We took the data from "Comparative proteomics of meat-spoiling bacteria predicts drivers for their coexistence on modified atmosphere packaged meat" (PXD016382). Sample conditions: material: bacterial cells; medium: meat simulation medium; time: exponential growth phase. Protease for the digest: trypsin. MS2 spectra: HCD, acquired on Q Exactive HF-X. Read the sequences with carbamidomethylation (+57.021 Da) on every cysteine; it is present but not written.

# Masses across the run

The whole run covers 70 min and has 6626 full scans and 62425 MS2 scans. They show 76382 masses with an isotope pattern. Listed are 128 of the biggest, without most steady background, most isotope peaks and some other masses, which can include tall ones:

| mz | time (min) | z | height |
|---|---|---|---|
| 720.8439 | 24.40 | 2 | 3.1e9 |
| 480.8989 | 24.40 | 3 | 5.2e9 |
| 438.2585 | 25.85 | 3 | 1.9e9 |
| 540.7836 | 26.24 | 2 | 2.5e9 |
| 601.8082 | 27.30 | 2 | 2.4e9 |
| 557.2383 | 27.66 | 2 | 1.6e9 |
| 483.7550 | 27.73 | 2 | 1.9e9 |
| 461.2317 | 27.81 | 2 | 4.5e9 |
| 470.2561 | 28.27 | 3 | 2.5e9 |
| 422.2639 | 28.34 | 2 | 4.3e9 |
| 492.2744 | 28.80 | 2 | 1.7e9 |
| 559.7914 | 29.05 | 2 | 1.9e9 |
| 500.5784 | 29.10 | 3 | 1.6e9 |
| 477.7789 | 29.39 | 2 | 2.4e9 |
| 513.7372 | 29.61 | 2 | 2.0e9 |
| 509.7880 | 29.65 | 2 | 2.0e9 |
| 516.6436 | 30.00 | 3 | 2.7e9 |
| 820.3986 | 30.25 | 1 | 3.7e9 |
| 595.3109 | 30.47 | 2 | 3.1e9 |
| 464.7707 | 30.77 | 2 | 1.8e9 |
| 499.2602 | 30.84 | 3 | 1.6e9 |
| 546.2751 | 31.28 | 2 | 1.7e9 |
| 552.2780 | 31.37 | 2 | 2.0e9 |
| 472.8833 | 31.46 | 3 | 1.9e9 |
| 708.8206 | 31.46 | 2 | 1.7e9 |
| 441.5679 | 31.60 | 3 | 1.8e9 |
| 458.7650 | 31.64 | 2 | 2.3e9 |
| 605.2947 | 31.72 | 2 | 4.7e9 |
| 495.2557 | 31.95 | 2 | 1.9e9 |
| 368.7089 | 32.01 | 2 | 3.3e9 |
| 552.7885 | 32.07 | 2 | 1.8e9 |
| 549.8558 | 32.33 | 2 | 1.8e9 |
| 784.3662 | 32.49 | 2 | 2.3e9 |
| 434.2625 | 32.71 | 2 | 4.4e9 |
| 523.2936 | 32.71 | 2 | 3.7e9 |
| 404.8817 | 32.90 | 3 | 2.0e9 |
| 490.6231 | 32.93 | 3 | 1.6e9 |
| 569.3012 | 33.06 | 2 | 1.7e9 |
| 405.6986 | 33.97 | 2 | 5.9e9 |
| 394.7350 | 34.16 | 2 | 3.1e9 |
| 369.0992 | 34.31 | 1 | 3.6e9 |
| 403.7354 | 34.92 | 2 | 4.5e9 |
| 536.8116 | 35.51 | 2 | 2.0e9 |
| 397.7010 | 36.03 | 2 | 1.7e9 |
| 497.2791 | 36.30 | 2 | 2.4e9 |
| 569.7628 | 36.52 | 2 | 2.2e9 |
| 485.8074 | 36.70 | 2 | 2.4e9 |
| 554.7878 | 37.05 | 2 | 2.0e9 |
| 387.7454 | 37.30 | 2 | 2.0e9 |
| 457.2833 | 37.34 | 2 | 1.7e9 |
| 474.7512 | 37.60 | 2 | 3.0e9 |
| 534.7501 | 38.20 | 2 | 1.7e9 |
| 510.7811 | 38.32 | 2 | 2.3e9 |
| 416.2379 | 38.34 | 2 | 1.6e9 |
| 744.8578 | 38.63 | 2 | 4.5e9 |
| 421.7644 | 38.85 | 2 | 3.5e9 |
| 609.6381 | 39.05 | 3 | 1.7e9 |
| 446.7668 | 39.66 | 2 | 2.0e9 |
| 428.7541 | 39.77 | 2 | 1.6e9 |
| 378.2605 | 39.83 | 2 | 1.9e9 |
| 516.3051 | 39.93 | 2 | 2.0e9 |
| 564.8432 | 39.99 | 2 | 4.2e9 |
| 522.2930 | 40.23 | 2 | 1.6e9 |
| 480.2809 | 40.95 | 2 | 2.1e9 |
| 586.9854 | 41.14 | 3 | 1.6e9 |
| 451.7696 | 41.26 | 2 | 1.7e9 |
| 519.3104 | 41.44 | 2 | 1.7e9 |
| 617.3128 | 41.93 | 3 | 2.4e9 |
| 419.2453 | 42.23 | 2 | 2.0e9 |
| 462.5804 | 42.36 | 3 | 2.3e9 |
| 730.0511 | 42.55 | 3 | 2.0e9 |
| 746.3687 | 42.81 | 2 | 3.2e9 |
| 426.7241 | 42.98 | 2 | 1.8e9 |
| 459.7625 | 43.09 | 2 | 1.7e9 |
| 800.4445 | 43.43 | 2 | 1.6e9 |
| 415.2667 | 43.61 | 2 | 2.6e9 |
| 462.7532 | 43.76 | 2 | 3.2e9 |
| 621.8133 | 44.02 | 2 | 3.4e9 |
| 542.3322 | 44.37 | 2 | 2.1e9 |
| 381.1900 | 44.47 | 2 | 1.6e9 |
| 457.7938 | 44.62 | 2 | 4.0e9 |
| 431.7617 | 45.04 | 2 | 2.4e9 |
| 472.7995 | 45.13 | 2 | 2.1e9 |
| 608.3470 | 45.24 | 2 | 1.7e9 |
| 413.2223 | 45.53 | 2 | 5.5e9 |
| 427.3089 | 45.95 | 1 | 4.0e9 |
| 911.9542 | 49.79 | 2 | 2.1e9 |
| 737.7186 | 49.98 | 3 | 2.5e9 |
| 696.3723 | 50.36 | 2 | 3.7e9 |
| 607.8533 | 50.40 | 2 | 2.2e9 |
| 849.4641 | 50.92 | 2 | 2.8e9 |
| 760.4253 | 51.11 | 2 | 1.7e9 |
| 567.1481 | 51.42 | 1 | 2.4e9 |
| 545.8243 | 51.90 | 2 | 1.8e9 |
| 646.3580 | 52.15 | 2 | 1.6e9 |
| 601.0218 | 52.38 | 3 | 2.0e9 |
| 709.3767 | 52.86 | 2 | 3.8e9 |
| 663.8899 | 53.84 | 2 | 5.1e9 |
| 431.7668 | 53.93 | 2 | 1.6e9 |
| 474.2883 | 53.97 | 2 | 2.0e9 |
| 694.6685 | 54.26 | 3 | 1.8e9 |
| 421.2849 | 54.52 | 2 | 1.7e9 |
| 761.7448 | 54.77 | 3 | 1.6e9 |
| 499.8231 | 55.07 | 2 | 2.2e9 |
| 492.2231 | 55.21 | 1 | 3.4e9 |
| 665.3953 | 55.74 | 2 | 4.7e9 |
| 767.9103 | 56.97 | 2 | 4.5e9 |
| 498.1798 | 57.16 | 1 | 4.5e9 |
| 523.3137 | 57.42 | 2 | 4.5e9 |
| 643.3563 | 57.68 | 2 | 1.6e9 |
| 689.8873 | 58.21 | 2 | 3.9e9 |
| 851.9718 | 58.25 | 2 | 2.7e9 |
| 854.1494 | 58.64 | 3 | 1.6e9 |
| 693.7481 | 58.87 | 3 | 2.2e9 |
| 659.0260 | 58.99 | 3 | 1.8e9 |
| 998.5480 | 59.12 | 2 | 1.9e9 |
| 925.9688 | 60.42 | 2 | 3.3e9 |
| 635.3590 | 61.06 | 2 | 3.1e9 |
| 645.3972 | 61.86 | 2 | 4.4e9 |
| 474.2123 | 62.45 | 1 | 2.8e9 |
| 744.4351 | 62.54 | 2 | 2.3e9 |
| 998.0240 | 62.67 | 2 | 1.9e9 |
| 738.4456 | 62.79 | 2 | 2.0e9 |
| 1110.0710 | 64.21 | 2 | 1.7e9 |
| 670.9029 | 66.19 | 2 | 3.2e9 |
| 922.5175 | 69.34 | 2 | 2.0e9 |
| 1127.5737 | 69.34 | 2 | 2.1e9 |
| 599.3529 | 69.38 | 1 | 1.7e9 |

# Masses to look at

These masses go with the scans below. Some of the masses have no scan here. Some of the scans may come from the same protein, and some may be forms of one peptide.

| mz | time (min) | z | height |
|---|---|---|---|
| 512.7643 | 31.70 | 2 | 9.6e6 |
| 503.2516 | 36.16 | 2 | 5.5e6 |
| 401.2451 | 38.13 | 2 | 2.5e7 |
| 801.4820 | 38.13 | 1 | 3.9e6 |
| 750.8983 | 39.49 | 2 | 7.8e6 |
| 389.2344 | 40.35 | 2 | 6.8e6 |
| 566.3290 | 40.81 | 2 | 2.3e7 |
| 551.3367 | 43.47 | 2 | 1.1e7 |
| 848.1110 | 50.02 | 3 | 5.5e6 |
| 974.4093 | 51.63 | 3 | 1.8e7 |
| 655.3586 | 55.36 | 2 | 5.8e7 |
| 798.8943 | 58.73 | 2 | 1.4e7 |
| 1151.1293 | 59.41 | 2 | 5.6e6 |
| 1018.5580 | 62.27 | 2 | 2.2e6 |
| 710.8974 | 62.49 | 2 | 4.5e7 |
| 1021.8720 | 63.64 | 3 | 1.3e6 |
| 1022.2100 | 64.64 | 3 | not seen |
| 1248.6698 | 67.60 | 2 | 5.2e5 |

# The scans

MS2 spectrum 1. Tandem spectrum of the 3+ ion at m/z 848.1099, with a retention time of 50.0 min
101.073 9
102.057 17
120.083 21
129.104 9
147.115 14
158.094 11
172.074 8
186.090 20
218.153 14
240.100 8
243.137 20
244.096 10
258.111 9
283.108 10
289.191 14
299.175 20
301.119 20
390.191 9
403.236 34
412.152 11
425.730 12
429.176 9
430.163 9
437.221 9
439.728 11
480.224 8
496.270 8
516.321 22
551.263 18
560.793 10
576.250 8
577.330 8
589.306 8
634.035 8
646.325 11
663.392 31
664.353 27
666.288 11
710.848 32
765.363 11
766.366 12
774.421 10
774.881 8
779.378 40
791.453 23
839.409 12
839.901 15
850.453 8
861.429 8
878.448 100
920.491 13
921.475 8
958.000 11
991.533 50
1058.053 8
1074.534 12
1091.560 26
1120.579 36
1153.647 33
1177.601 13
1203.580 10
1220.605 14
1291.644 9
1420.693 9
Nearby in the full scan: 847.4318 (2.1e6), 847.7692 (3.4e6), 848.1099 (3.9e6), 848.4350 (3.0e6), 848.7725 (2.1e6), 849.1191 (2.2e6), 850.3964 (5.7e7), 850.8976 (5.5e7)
Fragment ions: 147.115 = y(1)+, 1153.647 = y(11)+, 577.330 = y(11)++, 958.000 = y(17)++, 1058.053 = y(19)++, 186.090 = b(2)+, 299.175 = b(3)+, 129.104 = y(1)-H2O+, 158.094 = a(2)+, 101.073 = immonium Q, 102.057 = immonium E
Possible identities: {"NAIESLYQNNEIPADSVINGRPK": "90%"}
From: Two-component system regulatory protein YycI (yycI, A0AAW9K238)

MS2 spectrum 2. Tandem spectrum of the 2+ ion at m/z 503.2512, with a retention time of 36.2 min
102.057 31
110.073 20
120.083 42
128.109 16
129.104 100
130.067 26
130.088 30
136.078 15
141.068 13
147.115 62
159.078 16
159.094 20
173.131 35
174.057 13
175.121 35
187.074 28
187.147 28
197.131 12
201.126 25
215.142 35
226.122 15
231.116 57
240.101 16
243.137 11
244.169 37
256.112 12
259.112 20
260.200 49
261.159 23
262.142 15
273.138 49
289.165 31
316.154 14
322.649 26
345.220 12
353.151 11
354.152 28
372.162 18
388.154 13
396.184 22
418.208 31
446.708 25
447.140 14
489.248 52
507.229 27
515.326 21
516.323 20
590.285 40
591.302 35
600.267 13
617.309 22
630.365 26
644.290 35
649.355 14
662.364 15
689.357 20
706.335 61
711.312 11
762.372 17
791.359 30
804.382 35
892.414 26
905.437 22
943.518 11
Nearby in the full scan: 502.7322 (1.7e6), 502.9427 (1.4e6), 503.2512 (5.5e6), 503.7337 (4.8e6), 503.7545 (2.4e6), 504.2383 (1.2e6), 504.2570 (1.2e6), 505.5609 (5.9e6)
Fragment ions: 147.115 = y(1)+, 261.159 = y(3)+, 507.229 = y(5)+, 644.290 = y(6)+, 322.649 = y(6)++, 791.359 = y(7)+, 396.184 = y(7)++, 892.414 = y(8)+, 446.708 = y(8)++, 215.142 = b(2)+, 129.104 = y(1)-H2O+, 130.088 = y(1)-NH3+, 197.131 = b(2)-H2O+, 187.147 = a(2)+, 110.073 = immonium H, 120.083 = immonium F
Possible identities: {"ITFHMDGGK": "99%"}
From: Two-component system regulatory protein YycI (yycI, A0AAW9K238)

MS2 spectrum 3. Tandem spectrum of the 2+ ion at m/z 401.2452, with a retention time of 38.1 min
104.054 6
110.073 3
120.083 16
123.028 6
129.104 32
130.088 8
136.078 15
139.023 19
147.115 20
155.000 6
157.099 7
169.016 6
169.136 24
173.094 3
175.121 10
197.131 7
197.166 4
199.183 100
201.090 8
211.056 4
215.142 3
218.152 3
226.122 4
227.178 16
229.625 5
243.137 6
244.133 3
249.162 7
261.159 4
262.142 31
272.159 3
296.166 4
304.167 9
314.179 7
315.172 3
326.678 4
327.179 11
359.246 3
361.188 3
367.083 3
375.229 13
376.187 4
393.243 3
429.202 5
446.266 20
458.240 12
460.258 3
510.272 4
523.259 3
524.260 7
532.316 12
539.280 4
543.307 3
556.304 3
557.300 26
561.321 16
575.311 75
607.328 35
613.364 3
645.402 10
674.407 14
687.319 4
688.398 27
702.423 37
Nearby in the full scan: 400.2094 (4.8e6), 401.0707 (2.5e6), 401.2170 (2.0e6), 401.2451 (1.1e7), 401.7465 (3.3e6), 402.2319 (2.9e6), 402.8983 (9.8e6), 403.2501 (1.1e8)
Fragment ions: 147.115 = y(1)+, 262.142 = y(2)+, 375.229 = y(3)+, 446.266 = y(4)+, 575.311 = y(5)+, 688.398 = y(6)+, 227.178 = b(2)+, 129.104 = y(1)-H2O+, 130.088 = y(1)-NH3+, 244.133 = y(2)-H2O+, 557.300 = y(5)-H2O+, 199.183 = a(2)+, 173.094 = internal-EA-CO, 201.090 = internal-EA, 215.142 = internal-IE-CO, 243.137 = internal-IE, 429.202 = internal-EALD
Possible identities: {"LIEALDK": "90%"}

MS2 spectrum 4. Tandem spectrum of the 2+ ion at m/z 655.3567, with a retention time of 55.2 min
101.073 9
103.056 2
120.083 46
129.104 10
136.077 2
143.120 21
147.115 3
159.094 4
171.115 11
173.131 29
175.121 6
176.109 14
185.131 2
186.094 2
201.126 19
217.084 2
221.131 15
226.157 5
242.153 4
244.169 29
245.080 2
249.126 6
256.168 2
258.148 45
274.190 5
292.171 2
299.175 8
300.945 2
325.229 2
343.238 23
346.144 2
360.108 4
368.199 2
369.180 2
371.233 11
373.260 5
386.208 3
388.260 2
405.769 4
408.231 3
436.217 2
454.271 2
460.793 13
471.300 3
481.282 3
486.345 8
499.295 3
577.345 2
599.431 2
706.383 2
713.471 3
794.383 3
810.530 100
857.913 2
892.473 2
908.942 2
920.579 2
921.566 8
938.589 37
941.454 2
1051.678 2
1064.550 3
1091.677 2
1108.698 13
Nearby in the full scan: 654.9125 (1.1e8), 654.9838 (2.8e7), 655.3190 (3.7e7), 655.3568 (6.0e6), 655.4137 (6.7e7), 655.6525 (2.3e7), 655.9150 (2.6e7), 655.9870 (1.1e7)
Fragment ions: 175.121 = y(1)+, 794.383 = y(8)+, 941.454 = y(9)+, 185.131 = b(2)+, 256.168 = b(3)+, 120.083 = immonium F
Possible identities: {"IAALFFAGATGDR": "90%"}
From: tRNA modification GTPase MnmE (mnmE, A0AAW9K8V3)
Apparently also in the isolation window: SLGIQPNILVVR, 2+, precursor 654.91. Ions: 201.126 = b(2)+, 258.148 = b(3)+, 274.190 = y(2)+, 371.233 = b(4)+, 373.260 = y(3)+, 486.345 = y(4)+, 499.295 = b(5)+, 599.431 = y(5)+, 713.471 = y(6)+, 810.530 = y(7)+, 938.589 = y(8)+, 1051.678 = y(9)+, 1108.698 = y(10)+

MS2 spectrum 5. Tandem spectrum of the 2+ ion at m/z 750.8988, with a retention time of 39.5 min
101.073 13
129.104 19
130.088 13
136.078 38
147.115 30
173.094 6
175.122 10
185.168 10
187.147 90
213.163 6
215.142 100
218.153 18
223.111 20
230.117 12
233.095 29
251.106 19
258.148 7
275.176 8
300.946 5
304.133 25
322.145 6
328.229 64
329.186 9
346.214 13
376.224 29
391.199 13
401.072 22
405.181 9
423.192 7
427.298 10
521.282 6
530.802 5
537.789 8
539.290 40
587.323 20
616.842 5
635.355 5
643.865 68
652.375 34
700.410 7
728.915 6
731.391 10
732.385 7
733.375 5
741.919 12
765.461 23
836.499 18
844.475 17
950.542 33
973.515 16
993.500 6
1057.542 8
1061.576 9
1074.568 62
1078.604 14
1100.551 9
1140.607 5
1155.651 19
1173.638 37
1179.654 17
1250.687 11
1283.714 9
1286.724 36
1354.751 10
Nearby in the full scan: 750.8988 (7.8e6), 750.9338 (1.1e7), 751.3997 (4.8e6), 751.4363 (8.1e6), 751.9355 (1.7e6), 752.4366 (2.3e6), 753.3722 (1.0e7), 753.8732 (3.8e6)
Fragment ions: 147.115 = y(1)+, 275.176 = y(2)+, 376.224 = y(3)+, 539.290 = y(4)+, 652.375 = y(5)+, 765.461 = y(6)+, 836.499 = y(7)+, 950.542 = y(8)+, 1078.604 = y(9)+, 1179.654 = y(10)+, 1250.687 = y(11)+, 251.106 = b(2)+, 322.145 = b(3)+, 423.192 = b(4)+, 129.104 = y(1)-H2O+, 130.088 = y(1)-NH3+, 258.148 = y(2)-NH3+, 521.282 = y(4)-H2O+, 635.355 = y(5)-NH3+, 1061.576 = y(9)-NH3+, 530.802 = y(9)-H2O++, 616.842 = y(11)-H2O++, 233.095 = b(2)-H2O+, 304.133 = b(3)-H2O+, 405.181 = b(4)-H2O+, 223.111 = a(2)+, 101.073 = immonium Q, 136.078 = immonium Y
Possible identities: {"YSATQNAIIYTQK": "99%"}
From: Two-component system regulatory protein YycI (yycI, A0AAW9K238)
Apparently also in the isolation window: TILVTEIRNDQAK, 2+, precursor 750.93. Ions: 215.142 = b(2)+, 218.153 = y(2)+, 328.229 = b(3)+, 346.214 = y(3)+, 427.298 = b(4)+, 731.391 = y(6)+, 844.475 = y(7)+, 973.515 = y(8)+, 1074.568 = y(9)+, 1155.651 = b(10)+, 1173.638 = y(10)+, 1283.714 = b(11)+, 1286.724 = y(11)+, 1354.751 = b(12)+

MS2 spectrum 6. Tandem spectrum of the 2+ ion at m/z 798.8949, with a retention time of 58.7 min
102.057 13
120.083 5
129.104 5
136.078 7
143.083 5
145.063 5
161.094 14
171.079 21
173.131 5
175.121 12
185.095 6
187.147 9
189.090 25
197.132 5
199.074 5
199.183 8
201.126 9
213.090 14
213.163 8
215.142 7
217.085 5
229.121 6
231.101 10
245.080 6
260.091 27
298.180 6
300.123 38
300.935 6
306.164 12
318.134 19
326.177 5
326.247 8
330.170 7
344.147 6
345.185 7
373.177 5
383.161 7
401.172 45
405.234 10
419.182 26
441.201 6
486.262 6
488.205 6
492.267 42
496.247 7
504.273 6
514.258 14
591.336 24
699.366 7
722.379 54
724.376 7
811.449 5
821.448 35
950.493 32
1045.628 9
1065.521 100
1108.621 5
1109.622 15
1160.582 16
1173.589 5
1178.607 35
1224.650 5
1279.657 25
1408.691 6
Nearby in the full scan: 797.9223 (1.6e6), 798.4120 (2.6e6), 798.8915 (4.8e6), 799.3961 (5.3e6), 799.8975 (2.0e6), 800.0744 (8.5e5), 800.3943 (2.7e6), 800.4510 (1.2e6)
Fragment ions: 175.121 = y(1)+, 306.164 = y(2)+, 405.234 = y(3)+, 492.267 = y(4)+, 591.336 = y(5)+, 722.379 = y(6)+, 821.448 = y(7)+, 950.493 = y(8)+, 1065.521 = y(9)+, 1178.607 = y(10)+, 1279.657 = y(11)+, 1408.691 = y(12)+, 189.090 = b(2)+, 318.134 = b(3)+, 419.182 = b(4)+, 171.079 = b(2)-H2O+, 300.123 = b(3)-H2O+, 401.172 = b(4)-H2O+, 514.258 = b(5)-H2O+, 161.094 = a(2)+, 187.147 = internal-TI-CO, 197.132 = internal-TI-H2O, 199.074 = internal-SE-H2O, 201.126 = internal-ID-CO, 213.090 = internal-ET-H2O, 215.142 = internal-TI, 217.085 = internal-SE, 229.121 = internal-ID, 231.101 = internal-ET, 245.080 = internal-DE, 330.170 = internal-TID, 344.147 = internal-DEV, 102.057 = immonium E
Possible identities: {"TSETIDEVMVSVMR": "99%"}
From: tRNA modification GTPase MnmE (mnmE, A0AAW9K8V3)
Apparently also in the isolation window: SGDIDPSLIAYLM[+15.9949]GK, 2+, precursor 798.42. Ions: 145.063 = b(2)+, 260.091 = b(3)+, 373.177 = b(4)+, 488.205 = b(5)+, 811.449 = y(7)+, 1108.621 = y(10)+

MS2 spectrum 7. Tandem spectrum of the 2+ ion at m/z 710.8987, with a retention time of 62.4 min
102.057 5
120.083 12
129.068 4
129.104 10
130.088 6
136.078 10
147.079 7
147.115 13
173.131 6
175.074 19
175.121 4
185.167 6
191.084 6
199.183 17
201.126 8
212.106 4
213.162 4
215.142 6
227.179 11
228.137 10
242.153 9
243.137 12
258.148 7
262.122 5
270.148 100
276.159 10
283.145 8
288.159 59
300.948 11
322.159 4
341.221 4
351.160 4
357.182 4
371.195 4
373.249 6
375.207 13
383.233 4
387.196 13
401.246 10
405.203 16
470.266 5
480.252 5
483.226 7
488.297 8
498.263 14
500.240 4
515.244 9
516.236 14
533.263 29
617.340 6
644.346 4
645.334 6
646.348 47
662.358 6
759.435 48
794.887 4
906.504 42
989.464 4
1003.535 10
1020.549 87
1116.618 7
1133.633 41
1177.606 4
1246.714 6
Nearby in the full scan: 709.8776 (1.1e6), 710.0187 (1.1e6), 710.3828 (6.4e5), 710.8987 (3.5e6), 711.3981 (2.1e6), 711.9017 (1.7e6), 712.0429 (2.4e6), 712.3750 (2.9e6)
Fragment ions: 147.115 = y(1)+, 276.159 = y(2)+, 405.203 = y(3)+, 533.263 = y(4)+, 646.348 = y(5)+, 759.435 = y(6)+, 906.504 = y(7)+, 1020.549 = y(8)+, 1133.633 = y(9)+, 1246.714 = y(10)+, 175.074 = b(2)+, 288.159 = b(3)+, 401.246 = b(4)+, 662.358 = b(6)+, 129.104 = y(1)-H2O+, 130.088 = y(1)-NH3+, 258.148 = y(2)-H2O+, 387.196 = y(3)-H2O+, 516.236 = y(4)-NH3+, 270.148 = b(3)-H2O+, 383.233 = b(4)-H2O+, 498.263 = b(5)-NH3+, 644.346 = b(6)-H2O+, 645.334 = b(6)-NH3+, 147.079 = a(2)+, 373.249 = a(4)+, 173.131 = internal-SL-CO, 199.183 = internal-LL-CO, 201.126 = internal-SL, 227.179 = internal-LL, 228.137 = internal-LN, 242.153 = internal-LQ, 262.122 = internal-NF, 341.221 = internal-LLN, 371.195 = internal-LQE, 375.207 = internal-LNF, 500.240 = internal-LQEE, 102.057 = immonium E, 120.083 = immonium F
Possible identities: {"SSLLNFLLQEEK": "99%"}
From: tRNA modification GTPase MnmE (mnmE, A0AAW9K8V3)

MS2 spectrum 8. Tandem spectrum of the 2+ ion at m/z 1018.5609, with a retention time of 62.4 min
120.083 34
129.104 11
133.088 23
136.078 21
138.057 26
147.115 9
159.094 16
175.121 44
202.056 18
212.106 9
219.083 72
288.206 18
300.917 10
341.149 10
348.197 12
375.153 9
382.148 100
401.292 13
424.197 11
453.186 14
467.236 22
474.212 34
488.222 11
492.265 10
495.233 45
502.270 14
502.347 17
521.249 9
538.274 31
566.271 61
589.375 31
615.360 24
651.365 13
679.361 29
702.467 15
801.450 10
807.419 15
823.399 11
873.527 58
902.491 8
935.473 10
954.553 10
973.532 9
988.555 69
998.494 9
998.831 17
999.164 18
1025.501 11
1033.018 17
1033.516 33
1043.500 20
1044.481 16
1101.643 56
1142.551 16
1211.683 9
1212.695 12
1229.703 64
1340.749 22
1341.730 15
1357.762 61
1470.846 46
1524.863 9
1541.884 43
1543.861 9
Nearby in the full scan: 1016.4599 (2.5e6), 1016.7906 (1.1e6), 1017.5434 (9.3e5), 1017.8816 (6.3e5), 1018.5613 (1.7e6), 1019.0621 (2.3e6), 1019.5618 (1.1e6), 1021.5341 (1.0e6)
Fragment ions: 175.121 = y(1)+, 288.206 = y(2)+, 401.292 = y(3)+, 502.347 = y(4)+, 589.375 = y(5)+, 702.467 = y(6)+, 873.527 = y(8)+, 988.555 = y(9)+, 1101.643 = y(10)+, 1229.703 = y(11)+, 615.360 = y(11)++, 1357.762 = y(12)+, 1470.846 = y(13)+, 1541.884 = y(14)+, 219.083 = b(2)+, 382.148 = b(3)+, 495.233 = b(4)+, 566.271 = b(5)+, 679.361 = b(6)+, 807.419 = b(7)+, 935.473 = b(8)+, 1211.683 = y(11)-H2O+, 1524.863 = y(14)-NH3+, 502.270 = b(5)-CH4SO+, 467.236 = a(4)+, 538.274 = a(5)+, 651.365 = a(6)+, 348.197 = internal-YLA, 424.197 = internal-M[+15.9949]YL, 136.078 = immonium Y, 1212.695 = y(11)-H2O+ iso1
Possible identities: {"AM[+15.9949]YLALQQLDGNLSTLIR": "99%"}
From: tRNA modification GTPase MnmE (mnmE, A0AAW9K8V3)

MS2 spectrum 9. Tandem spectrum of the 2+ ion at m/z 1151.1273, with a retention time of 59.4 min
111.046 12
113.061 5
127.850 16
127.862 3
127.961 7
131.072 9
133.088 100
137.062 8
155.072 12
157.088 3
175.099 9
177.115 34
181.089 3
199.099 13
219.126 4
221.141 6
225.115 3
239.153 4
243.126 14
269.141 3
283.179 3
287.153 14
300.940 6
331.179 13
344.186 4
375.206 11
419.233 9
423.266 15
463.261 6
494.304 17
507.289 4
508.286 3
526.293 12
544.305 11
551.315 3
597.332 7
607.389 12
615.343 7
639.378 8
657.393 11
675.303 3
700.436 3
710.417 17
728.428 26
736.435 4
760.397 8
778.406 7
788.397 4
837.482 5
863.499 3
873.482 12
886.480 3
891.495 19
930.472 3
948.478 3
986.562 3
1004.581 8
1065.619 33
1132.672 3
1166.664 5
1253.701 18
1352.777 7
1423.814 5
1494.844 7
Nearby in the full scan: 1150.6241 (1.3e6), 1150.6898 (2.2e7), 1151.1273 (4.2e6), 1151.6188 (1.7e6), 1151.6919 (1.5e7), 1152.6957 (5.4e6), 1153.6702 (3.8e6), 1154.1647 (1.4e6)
Fragment ions: 1065.619 = y(11)+, 1166.664 = y(12)+, 1253.701 = y(13)+, 1352.777 = y(14)+, 1423.814 = y(15)+, 1494.844 = y(16)+, 948.478 = b(9)+, 675.303 = b(6)-H2O+, 788.397 = b(7)-H2O+, 930.472 = b(9)-H2O+
Possible identities: {"SLEFDTIAAVSTPPGEGAIGIVR picked at isotope +1": "90%"}
From: tRNA modification GTPase MnmE (mnmE, A0AAW9K8V3)

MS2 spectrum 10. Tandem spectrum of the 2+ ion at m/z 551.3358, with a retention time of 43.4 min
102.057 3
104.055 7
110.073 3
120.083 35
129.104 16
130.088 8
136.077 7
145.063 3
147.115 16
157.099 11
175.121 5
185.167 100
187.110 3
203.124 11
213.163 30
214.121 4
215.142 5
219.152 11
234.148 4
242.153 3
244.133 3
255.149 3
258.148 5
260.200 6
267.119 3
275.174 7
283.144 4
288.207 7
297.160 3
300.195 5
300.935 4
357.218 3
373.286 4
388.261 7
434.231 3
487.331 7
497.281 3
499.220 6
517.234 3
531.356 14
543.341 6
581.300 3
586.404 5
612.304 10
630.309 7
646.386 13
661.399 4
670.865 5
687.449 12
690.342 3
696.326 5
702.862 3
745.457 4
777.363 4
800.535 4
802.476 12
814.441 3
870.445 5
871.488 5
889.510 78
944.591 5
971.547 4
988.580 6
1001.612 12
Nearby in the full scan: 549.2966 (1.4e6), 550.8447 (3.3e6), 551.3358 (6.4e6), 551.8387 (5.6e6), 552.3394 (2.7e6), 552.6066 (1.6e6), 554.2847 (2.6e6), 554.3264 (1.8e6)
Fragment ions: 147.115 = y(1)+, 260.200 = y(2)+, 373.286 = y(3)+, 531.356 = y(5)+, 646.386 = y(6)+, 745.457 = y(7)+, 802.476 = y(8)+, 889.510 = y(9)+, 988.580 = y(10)+, 213.163 = b(2)+, 300.195 = b(3)+, 357.218 = b(4)+, 129.104 = y(1)-H2O+, 130.088 = y(1)-NH3+, 971.547 = y(10)-NH3+, 185.167 = a(2)+, 145.063 = internal-SG, 157.099 = internal-GV, 187.110 = internal-VS, 215.142 = internal-TI, 244.133 = internal-VSG
Possible identities: {"LVSGVDGTIIK": "99%"}
From: Two-component system regulatory protein YycI (yycI, A0AAW9K238)

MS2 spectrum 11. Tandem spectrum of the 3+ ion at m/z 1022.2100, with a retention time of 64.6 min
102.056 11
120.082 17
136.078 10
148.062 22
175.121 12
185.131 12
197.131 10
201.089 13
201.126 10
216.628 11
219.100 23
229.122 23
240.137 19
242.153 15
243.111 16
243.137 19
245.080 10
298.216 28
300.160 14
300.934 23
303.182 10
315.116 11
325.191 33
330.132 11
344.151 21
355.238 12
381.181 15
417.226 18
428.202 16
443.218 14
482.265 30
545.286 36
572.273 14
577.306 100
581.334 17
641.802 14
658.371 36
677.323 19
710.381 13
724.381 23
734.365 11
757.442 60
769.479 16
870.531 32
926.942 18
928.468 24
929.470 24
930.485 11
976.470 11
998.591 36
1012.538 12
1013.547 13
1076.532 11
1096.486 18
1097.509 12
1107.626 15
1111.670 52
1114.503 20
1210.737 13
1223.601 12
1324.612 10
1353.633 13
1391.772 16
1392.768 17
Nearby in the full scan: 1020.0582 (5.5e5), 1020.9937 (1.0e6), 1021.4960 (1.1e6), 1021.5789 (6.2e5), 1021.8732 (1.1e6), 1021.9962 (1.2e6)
Fragment ions: 175.121 = y(1)+, 303.182 = y(3)+, 417.226 = y(4)+, 545.286 = y(5)+, 658.371 = y(6)+, 757.442 = y(7)+, 870.531 = y(8)+, 998.591 = y(9)+, 1111.670 = y(10)+, 1210.737 = y(11)+, 245.080 = b(2)+, 344.151 = b(3)+, 443.218 = b(4)+, 1096.486 = b(9)+, 926.942 = b(17)++, 976.470 = b(18)++, 102.056 = a(1)+, 243.111 = internal-NGA, 355.238 = internal-LQI
Possible identities: {"EDVVEINCHGGITSVNQVLQIVLQNGAR picked at isotope +2": "80%", "EDVVEINCHGGITSVNQVLQLVLQNGAR picked at isotope +2": "15%"}
From: tRNA modification GTPase MnmE (mnmE, A0AAW9K8V3)

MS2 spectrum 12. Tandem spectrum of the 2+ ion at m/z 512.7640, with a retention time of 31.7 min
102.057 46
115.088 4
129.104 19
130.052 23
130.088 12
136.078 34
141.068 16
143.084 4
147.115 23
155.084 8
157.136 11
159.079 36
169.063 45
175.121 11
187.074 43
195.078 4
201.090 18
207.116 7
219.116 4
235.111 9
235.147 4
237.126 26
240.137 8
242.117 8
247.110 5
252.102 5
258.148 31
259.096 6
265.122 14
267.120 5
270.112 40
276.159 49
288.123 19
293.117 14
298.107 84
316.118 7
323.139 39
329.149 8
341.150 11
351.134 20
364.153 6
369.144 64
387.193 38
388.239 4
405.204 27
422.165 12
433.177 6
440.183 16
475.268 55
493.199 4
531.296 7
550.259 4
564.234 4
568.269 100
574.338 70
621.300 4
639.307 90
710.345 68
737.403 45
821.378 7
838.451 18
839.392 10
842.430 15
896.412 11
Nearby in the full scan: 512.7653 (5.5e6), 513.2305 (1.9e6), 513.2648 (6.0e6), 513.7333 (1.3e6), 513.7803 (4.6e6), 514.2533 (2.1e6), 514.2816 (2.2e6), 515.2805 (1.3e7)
Fragment ions: 175.121 = y(1)+, 388.239 = y(3)+, 475.268 = y(4)+, 574.338 = y(5)+, 737.403 = y(6)+, 838.451 = y(7)+, 187.074 = b(2)+, 288.123 = b(3)+, 550.259 = b(5)+, 169.063 = b(2)-H2O+, 270.112 = b(3)-H2O+, 433.177 = b(4)-H2O+, 159.079 = a(2)+, 136.078 = immonium Y
Possible identities: {"DATYVSNVR": "99%"}
From: tRNA modification GTPase MnmE (mnmE, A0AAW9K8V3)

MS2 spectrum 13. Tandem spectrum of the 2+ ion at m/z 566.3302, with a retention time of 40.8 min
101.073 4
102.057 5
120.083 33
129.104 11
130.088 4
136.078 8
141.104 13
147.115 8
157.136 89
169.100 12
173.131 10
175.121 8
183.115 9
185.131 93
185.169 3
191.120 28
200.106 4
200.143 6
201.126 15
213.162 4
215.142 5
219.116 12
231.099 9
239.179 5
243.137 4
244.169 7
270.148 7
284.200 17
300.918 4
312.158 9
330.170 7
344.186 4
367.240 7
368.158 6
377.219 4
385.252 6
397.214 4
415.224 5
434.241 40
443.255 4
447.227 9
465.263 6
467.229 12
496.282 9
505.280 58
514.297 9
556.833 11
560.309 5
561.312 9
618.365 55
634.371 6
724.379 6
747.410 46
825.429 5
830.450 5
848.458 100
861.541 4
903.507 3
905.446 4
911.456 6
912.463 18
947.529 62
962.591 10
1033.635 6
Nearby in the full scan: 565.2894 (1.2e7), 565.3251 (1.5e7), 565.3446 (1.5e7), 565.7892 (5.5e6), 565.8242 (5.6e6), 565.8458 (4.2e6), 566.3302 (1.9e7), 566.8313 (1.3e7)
Fragment ions: 175.121 = y(1)+, 377.219 = y(3)+, 434.241 = y(4)+, 505.280 = y(5)+, 618.365 = y(6)+, 747.410 = y(7)+, 848.458 = y(8)+, 947.529 = y(9)+, 185.131 = b(2)+, 284.200 = b(3)+, 385.252 = b(4)+, 514.297 = b(5)+, 830.450 = y(8)-H2O+, 465.263 = y(9)-H2O++, 367.240 = b(4)-H2O+, 496.282 = b(5)-H2O+, 157.136 = a(2)+, 173.131 = internal-VT-CO, 183.115 = internal-VT-H2O, 185.169 = internal-IV-CO, 201.126 = internal-VT, 213.162 = internal-IV, 215.142 = internal-EI-CO, 231.099 = internal-TE, 243.137 = internal-EI, 312.158 = internal-VTE-H2O, 330.170 = internal-VTE, 344.186 = internal-TEI, 415.224 = internal-TEIA, 443.255 = internal-IVTE, 102.057 = immonium E
Possible identities: {"AIVTEIAGTTR": "99%"}
From: tRNA modification GTPase MnmE (mnmE, A0AAW9K8V3)

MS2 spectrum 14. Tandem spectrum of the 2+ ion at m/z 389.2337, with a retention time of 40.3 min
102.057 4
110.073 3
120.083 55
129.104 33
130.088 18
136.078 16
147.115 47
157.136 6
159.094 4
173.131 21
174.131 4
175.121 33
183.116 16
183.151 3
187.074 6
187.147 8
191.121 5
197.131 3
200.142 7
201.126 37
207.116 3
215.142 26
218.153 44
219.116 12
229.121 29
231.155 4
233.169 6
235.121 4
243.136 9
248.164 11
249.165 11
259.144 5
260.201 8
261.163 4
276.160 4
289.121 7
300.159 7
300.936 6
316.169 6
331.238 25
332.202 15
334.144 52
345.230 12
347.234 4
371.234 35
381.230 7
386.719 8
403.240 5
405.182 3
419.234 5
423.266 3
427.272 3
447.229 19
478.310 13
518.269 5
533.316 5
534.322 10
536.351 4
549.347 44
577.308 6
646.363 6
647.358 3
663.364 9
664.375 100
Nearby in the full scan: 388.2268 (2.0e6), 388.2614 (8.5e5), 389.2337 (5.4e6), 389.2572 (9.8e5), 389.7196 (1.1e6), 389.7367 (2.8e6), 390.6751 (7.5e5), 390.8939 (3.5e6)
Fragment ions: 147.115 = y(1)+, 218.153 = y(2)+, 331.238 = y(3)+, 478.310 = y(4)+, 549.347 = y(5)+, 664.375 = y(6)+, 229.121 = b(2)+, 300.159 = b(3)+, 447.229 = b(4)+, 129.104 = y(1)-H2O+, 130.088 = y(1)-NH3+, 200.142 = y(2)-H2O+, 646.363 = y(6)-H2O+, 201.126 = a(2)+, 419.234 = a(4)+, 187.074 = internal-DA, 191.121 = internal-AF-CO, 219.116 = internal-AF, 233.169 = internal-FI-CO, 261.163 = internal-FI, 332.202 = internal-AFI, 334.144 = internal-DAF, 403.240 = internal-AFIA, 120.083 = immonium F
Possible identities: {"IDAFIAK": "99%"}
From: Two-component system regulatory protein YycI (yycI, A0AAW9K238)

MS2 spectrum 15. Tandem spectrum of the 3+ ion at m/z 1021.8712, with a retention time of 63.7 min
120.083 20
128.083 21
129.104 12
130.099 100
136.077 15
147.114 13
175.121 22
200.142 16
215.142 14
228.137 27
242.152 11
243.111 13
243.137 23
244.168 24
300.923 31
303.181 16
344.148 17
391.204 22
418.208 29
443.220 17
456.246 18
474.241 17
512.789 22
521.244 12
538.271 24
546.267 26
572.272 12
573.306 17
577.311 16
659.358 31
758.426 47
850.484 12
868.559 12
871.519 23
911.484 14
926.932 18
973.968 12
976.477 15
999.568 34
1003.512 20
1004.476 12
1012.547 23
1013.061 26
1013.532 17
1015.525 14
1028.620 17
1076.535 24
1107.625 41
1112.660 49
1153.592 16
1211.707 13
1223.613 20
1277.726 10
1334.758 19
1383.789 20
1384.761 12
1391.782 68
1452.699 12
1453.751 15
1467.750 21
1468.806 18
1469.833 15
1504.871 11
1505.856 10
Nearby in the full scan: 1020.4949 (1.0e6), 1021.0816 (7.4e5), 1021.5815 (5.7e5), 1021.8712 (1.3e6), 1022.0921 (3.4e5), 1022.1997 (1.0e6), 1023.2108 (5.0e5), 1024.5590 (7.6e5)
Fragment ions: 175.121 = y(1)+, 303.181 = y(3)+, 418.208 = y(4)+, 546.267 = y(5)+, 659.358 = y(6)+, 758.426 = y(7)+, 871.519 = y(8)+, 999.568 = y(9)+, 1112.660 = y(10)+, 1211.707 = y(11)+, 1467.750 = y(27)++, 344.148 = b(3)+, 443.220 = b(4)+, 572.272 = b(5)+, 926.932 = b(17)++, 976.477 = b(18)++, 1153.592 = b(21)++, 228.137 = internal-GGI
Possible identities: {"EDVVEINCHGGITSVNQVLQIVLQN[+0.9840]GAR": "75%", "EDVVEINCHGGITSVNQVLQLVLQN[+0.9840]GAR": "15%"}
From: tRNA modification GTPase MnmE (mnmE, A0AAW9K8V3)

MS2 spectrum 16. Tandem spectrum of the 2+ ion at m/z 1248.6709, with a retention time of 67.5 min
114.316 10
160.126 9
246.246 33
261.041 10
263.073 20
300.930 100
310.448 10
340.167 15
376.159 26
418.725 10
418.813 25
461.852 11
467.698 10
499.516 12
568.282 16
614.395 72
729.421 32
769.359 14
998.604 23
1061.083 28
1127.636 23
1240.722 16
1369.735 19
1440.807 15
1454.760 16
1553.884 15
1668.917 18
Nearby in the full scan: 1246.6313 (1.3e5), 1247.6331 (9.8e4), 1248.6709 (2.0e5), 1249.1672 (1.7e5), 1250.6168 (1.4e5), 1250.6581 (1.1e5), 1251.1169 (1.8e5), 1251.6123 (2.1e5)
Fragment ions: 614.395 = y(6)+, 729.421 = y(7)+, 998.604 = y(10)+, 1127.636 = y(11)+, 1240.722 = y(12)+, 1369.735 = y(13)+, 1440.807 = y(14)+, 1553.884 = y(15)+, 1668.917 = y(16)+, 1061.083 = y(20)++, 263.073 = b(2)+, 376.159 = b(3)+, 340.167 = internal-PNQ
Possible identities: {"M[+15.9949]DLPNQLDLAELEGLVDPASIVK": "99%"}
From: tRNA modification GTPase MnmE (mnmE, A0AAW9K8V3)

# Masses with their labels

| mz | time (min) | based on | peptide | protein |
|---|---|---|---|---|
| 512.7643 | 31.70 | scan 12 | DATYVSNVR | mnmE |
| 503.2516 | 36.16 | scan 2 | ITFHMDGGK | yycI |
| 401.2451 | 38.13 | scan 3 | LIEALDK | - |
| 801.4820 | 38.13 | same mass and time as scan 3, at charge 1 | LIEALDK | - |
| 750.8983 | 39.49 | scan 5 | YSATQNAIIYTQK | yycI |
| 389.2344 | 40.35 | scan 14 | IDAFIAK | yycI |
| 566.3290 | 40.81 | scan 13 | AIVTEIAGTTR | mnmE |
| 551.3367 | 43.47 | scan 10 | LVSGVDGTIIK | yycI |
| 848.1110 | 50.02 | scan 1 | NAIESLYQNNEIPADSVINGRPK | yycI |
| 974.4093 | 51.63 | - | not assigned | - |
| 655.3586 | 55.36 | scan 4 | IAALFFAGATGDR | mnmE |
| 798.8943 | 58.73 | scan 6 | TSETIDEVMVSVMR | mnmE |
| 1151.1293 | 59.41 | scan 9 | SLEFDTIAAVSTPPGEGAIGIVR picked at isotope +1 | mnmE |
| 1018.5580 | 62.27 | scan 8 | AM[+15.9949]YLALQQLDGNLSTLIR | mnmE |
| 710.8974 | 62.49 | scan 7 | SSLLNFLLQEEK | mnmE |
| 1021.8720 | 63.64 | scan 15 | EDVVEINCHGGITSVNQVLQIVLQN[+0.9840]GAR (I or L uncertain) | mnmE |
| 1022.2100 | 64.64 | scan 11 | EDVVEINCHGGITSVNQVLQIVLQNGAR picked at isotope +2 (I or L uncertain) | mnmE |
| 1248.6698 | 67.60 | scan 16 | M[+15.9949]DLPNQLDLAELEGLVDPASIVK | mnmE |

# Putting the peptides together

- Scans 1, 2, 5, 10 and 14: 5 peptides of Two-component system regulatory protein YycI (yycI, A0AAW9K238). These scans cover residues 128-134, 148-160, 173-181, 207-229 and 264-274 of its 300 residues.
- Scans 4, 6, 7, 8, 9, 11, 12, 13, 15 and 16: 9 peptides of tRNA modification GTPase MnmE (mnmE, A0AAW9K8V3). These scans cover residues 2-24, 63-76, 84-111, 147-164, 238-260, 340-362 and 378-399 of its 462 residues.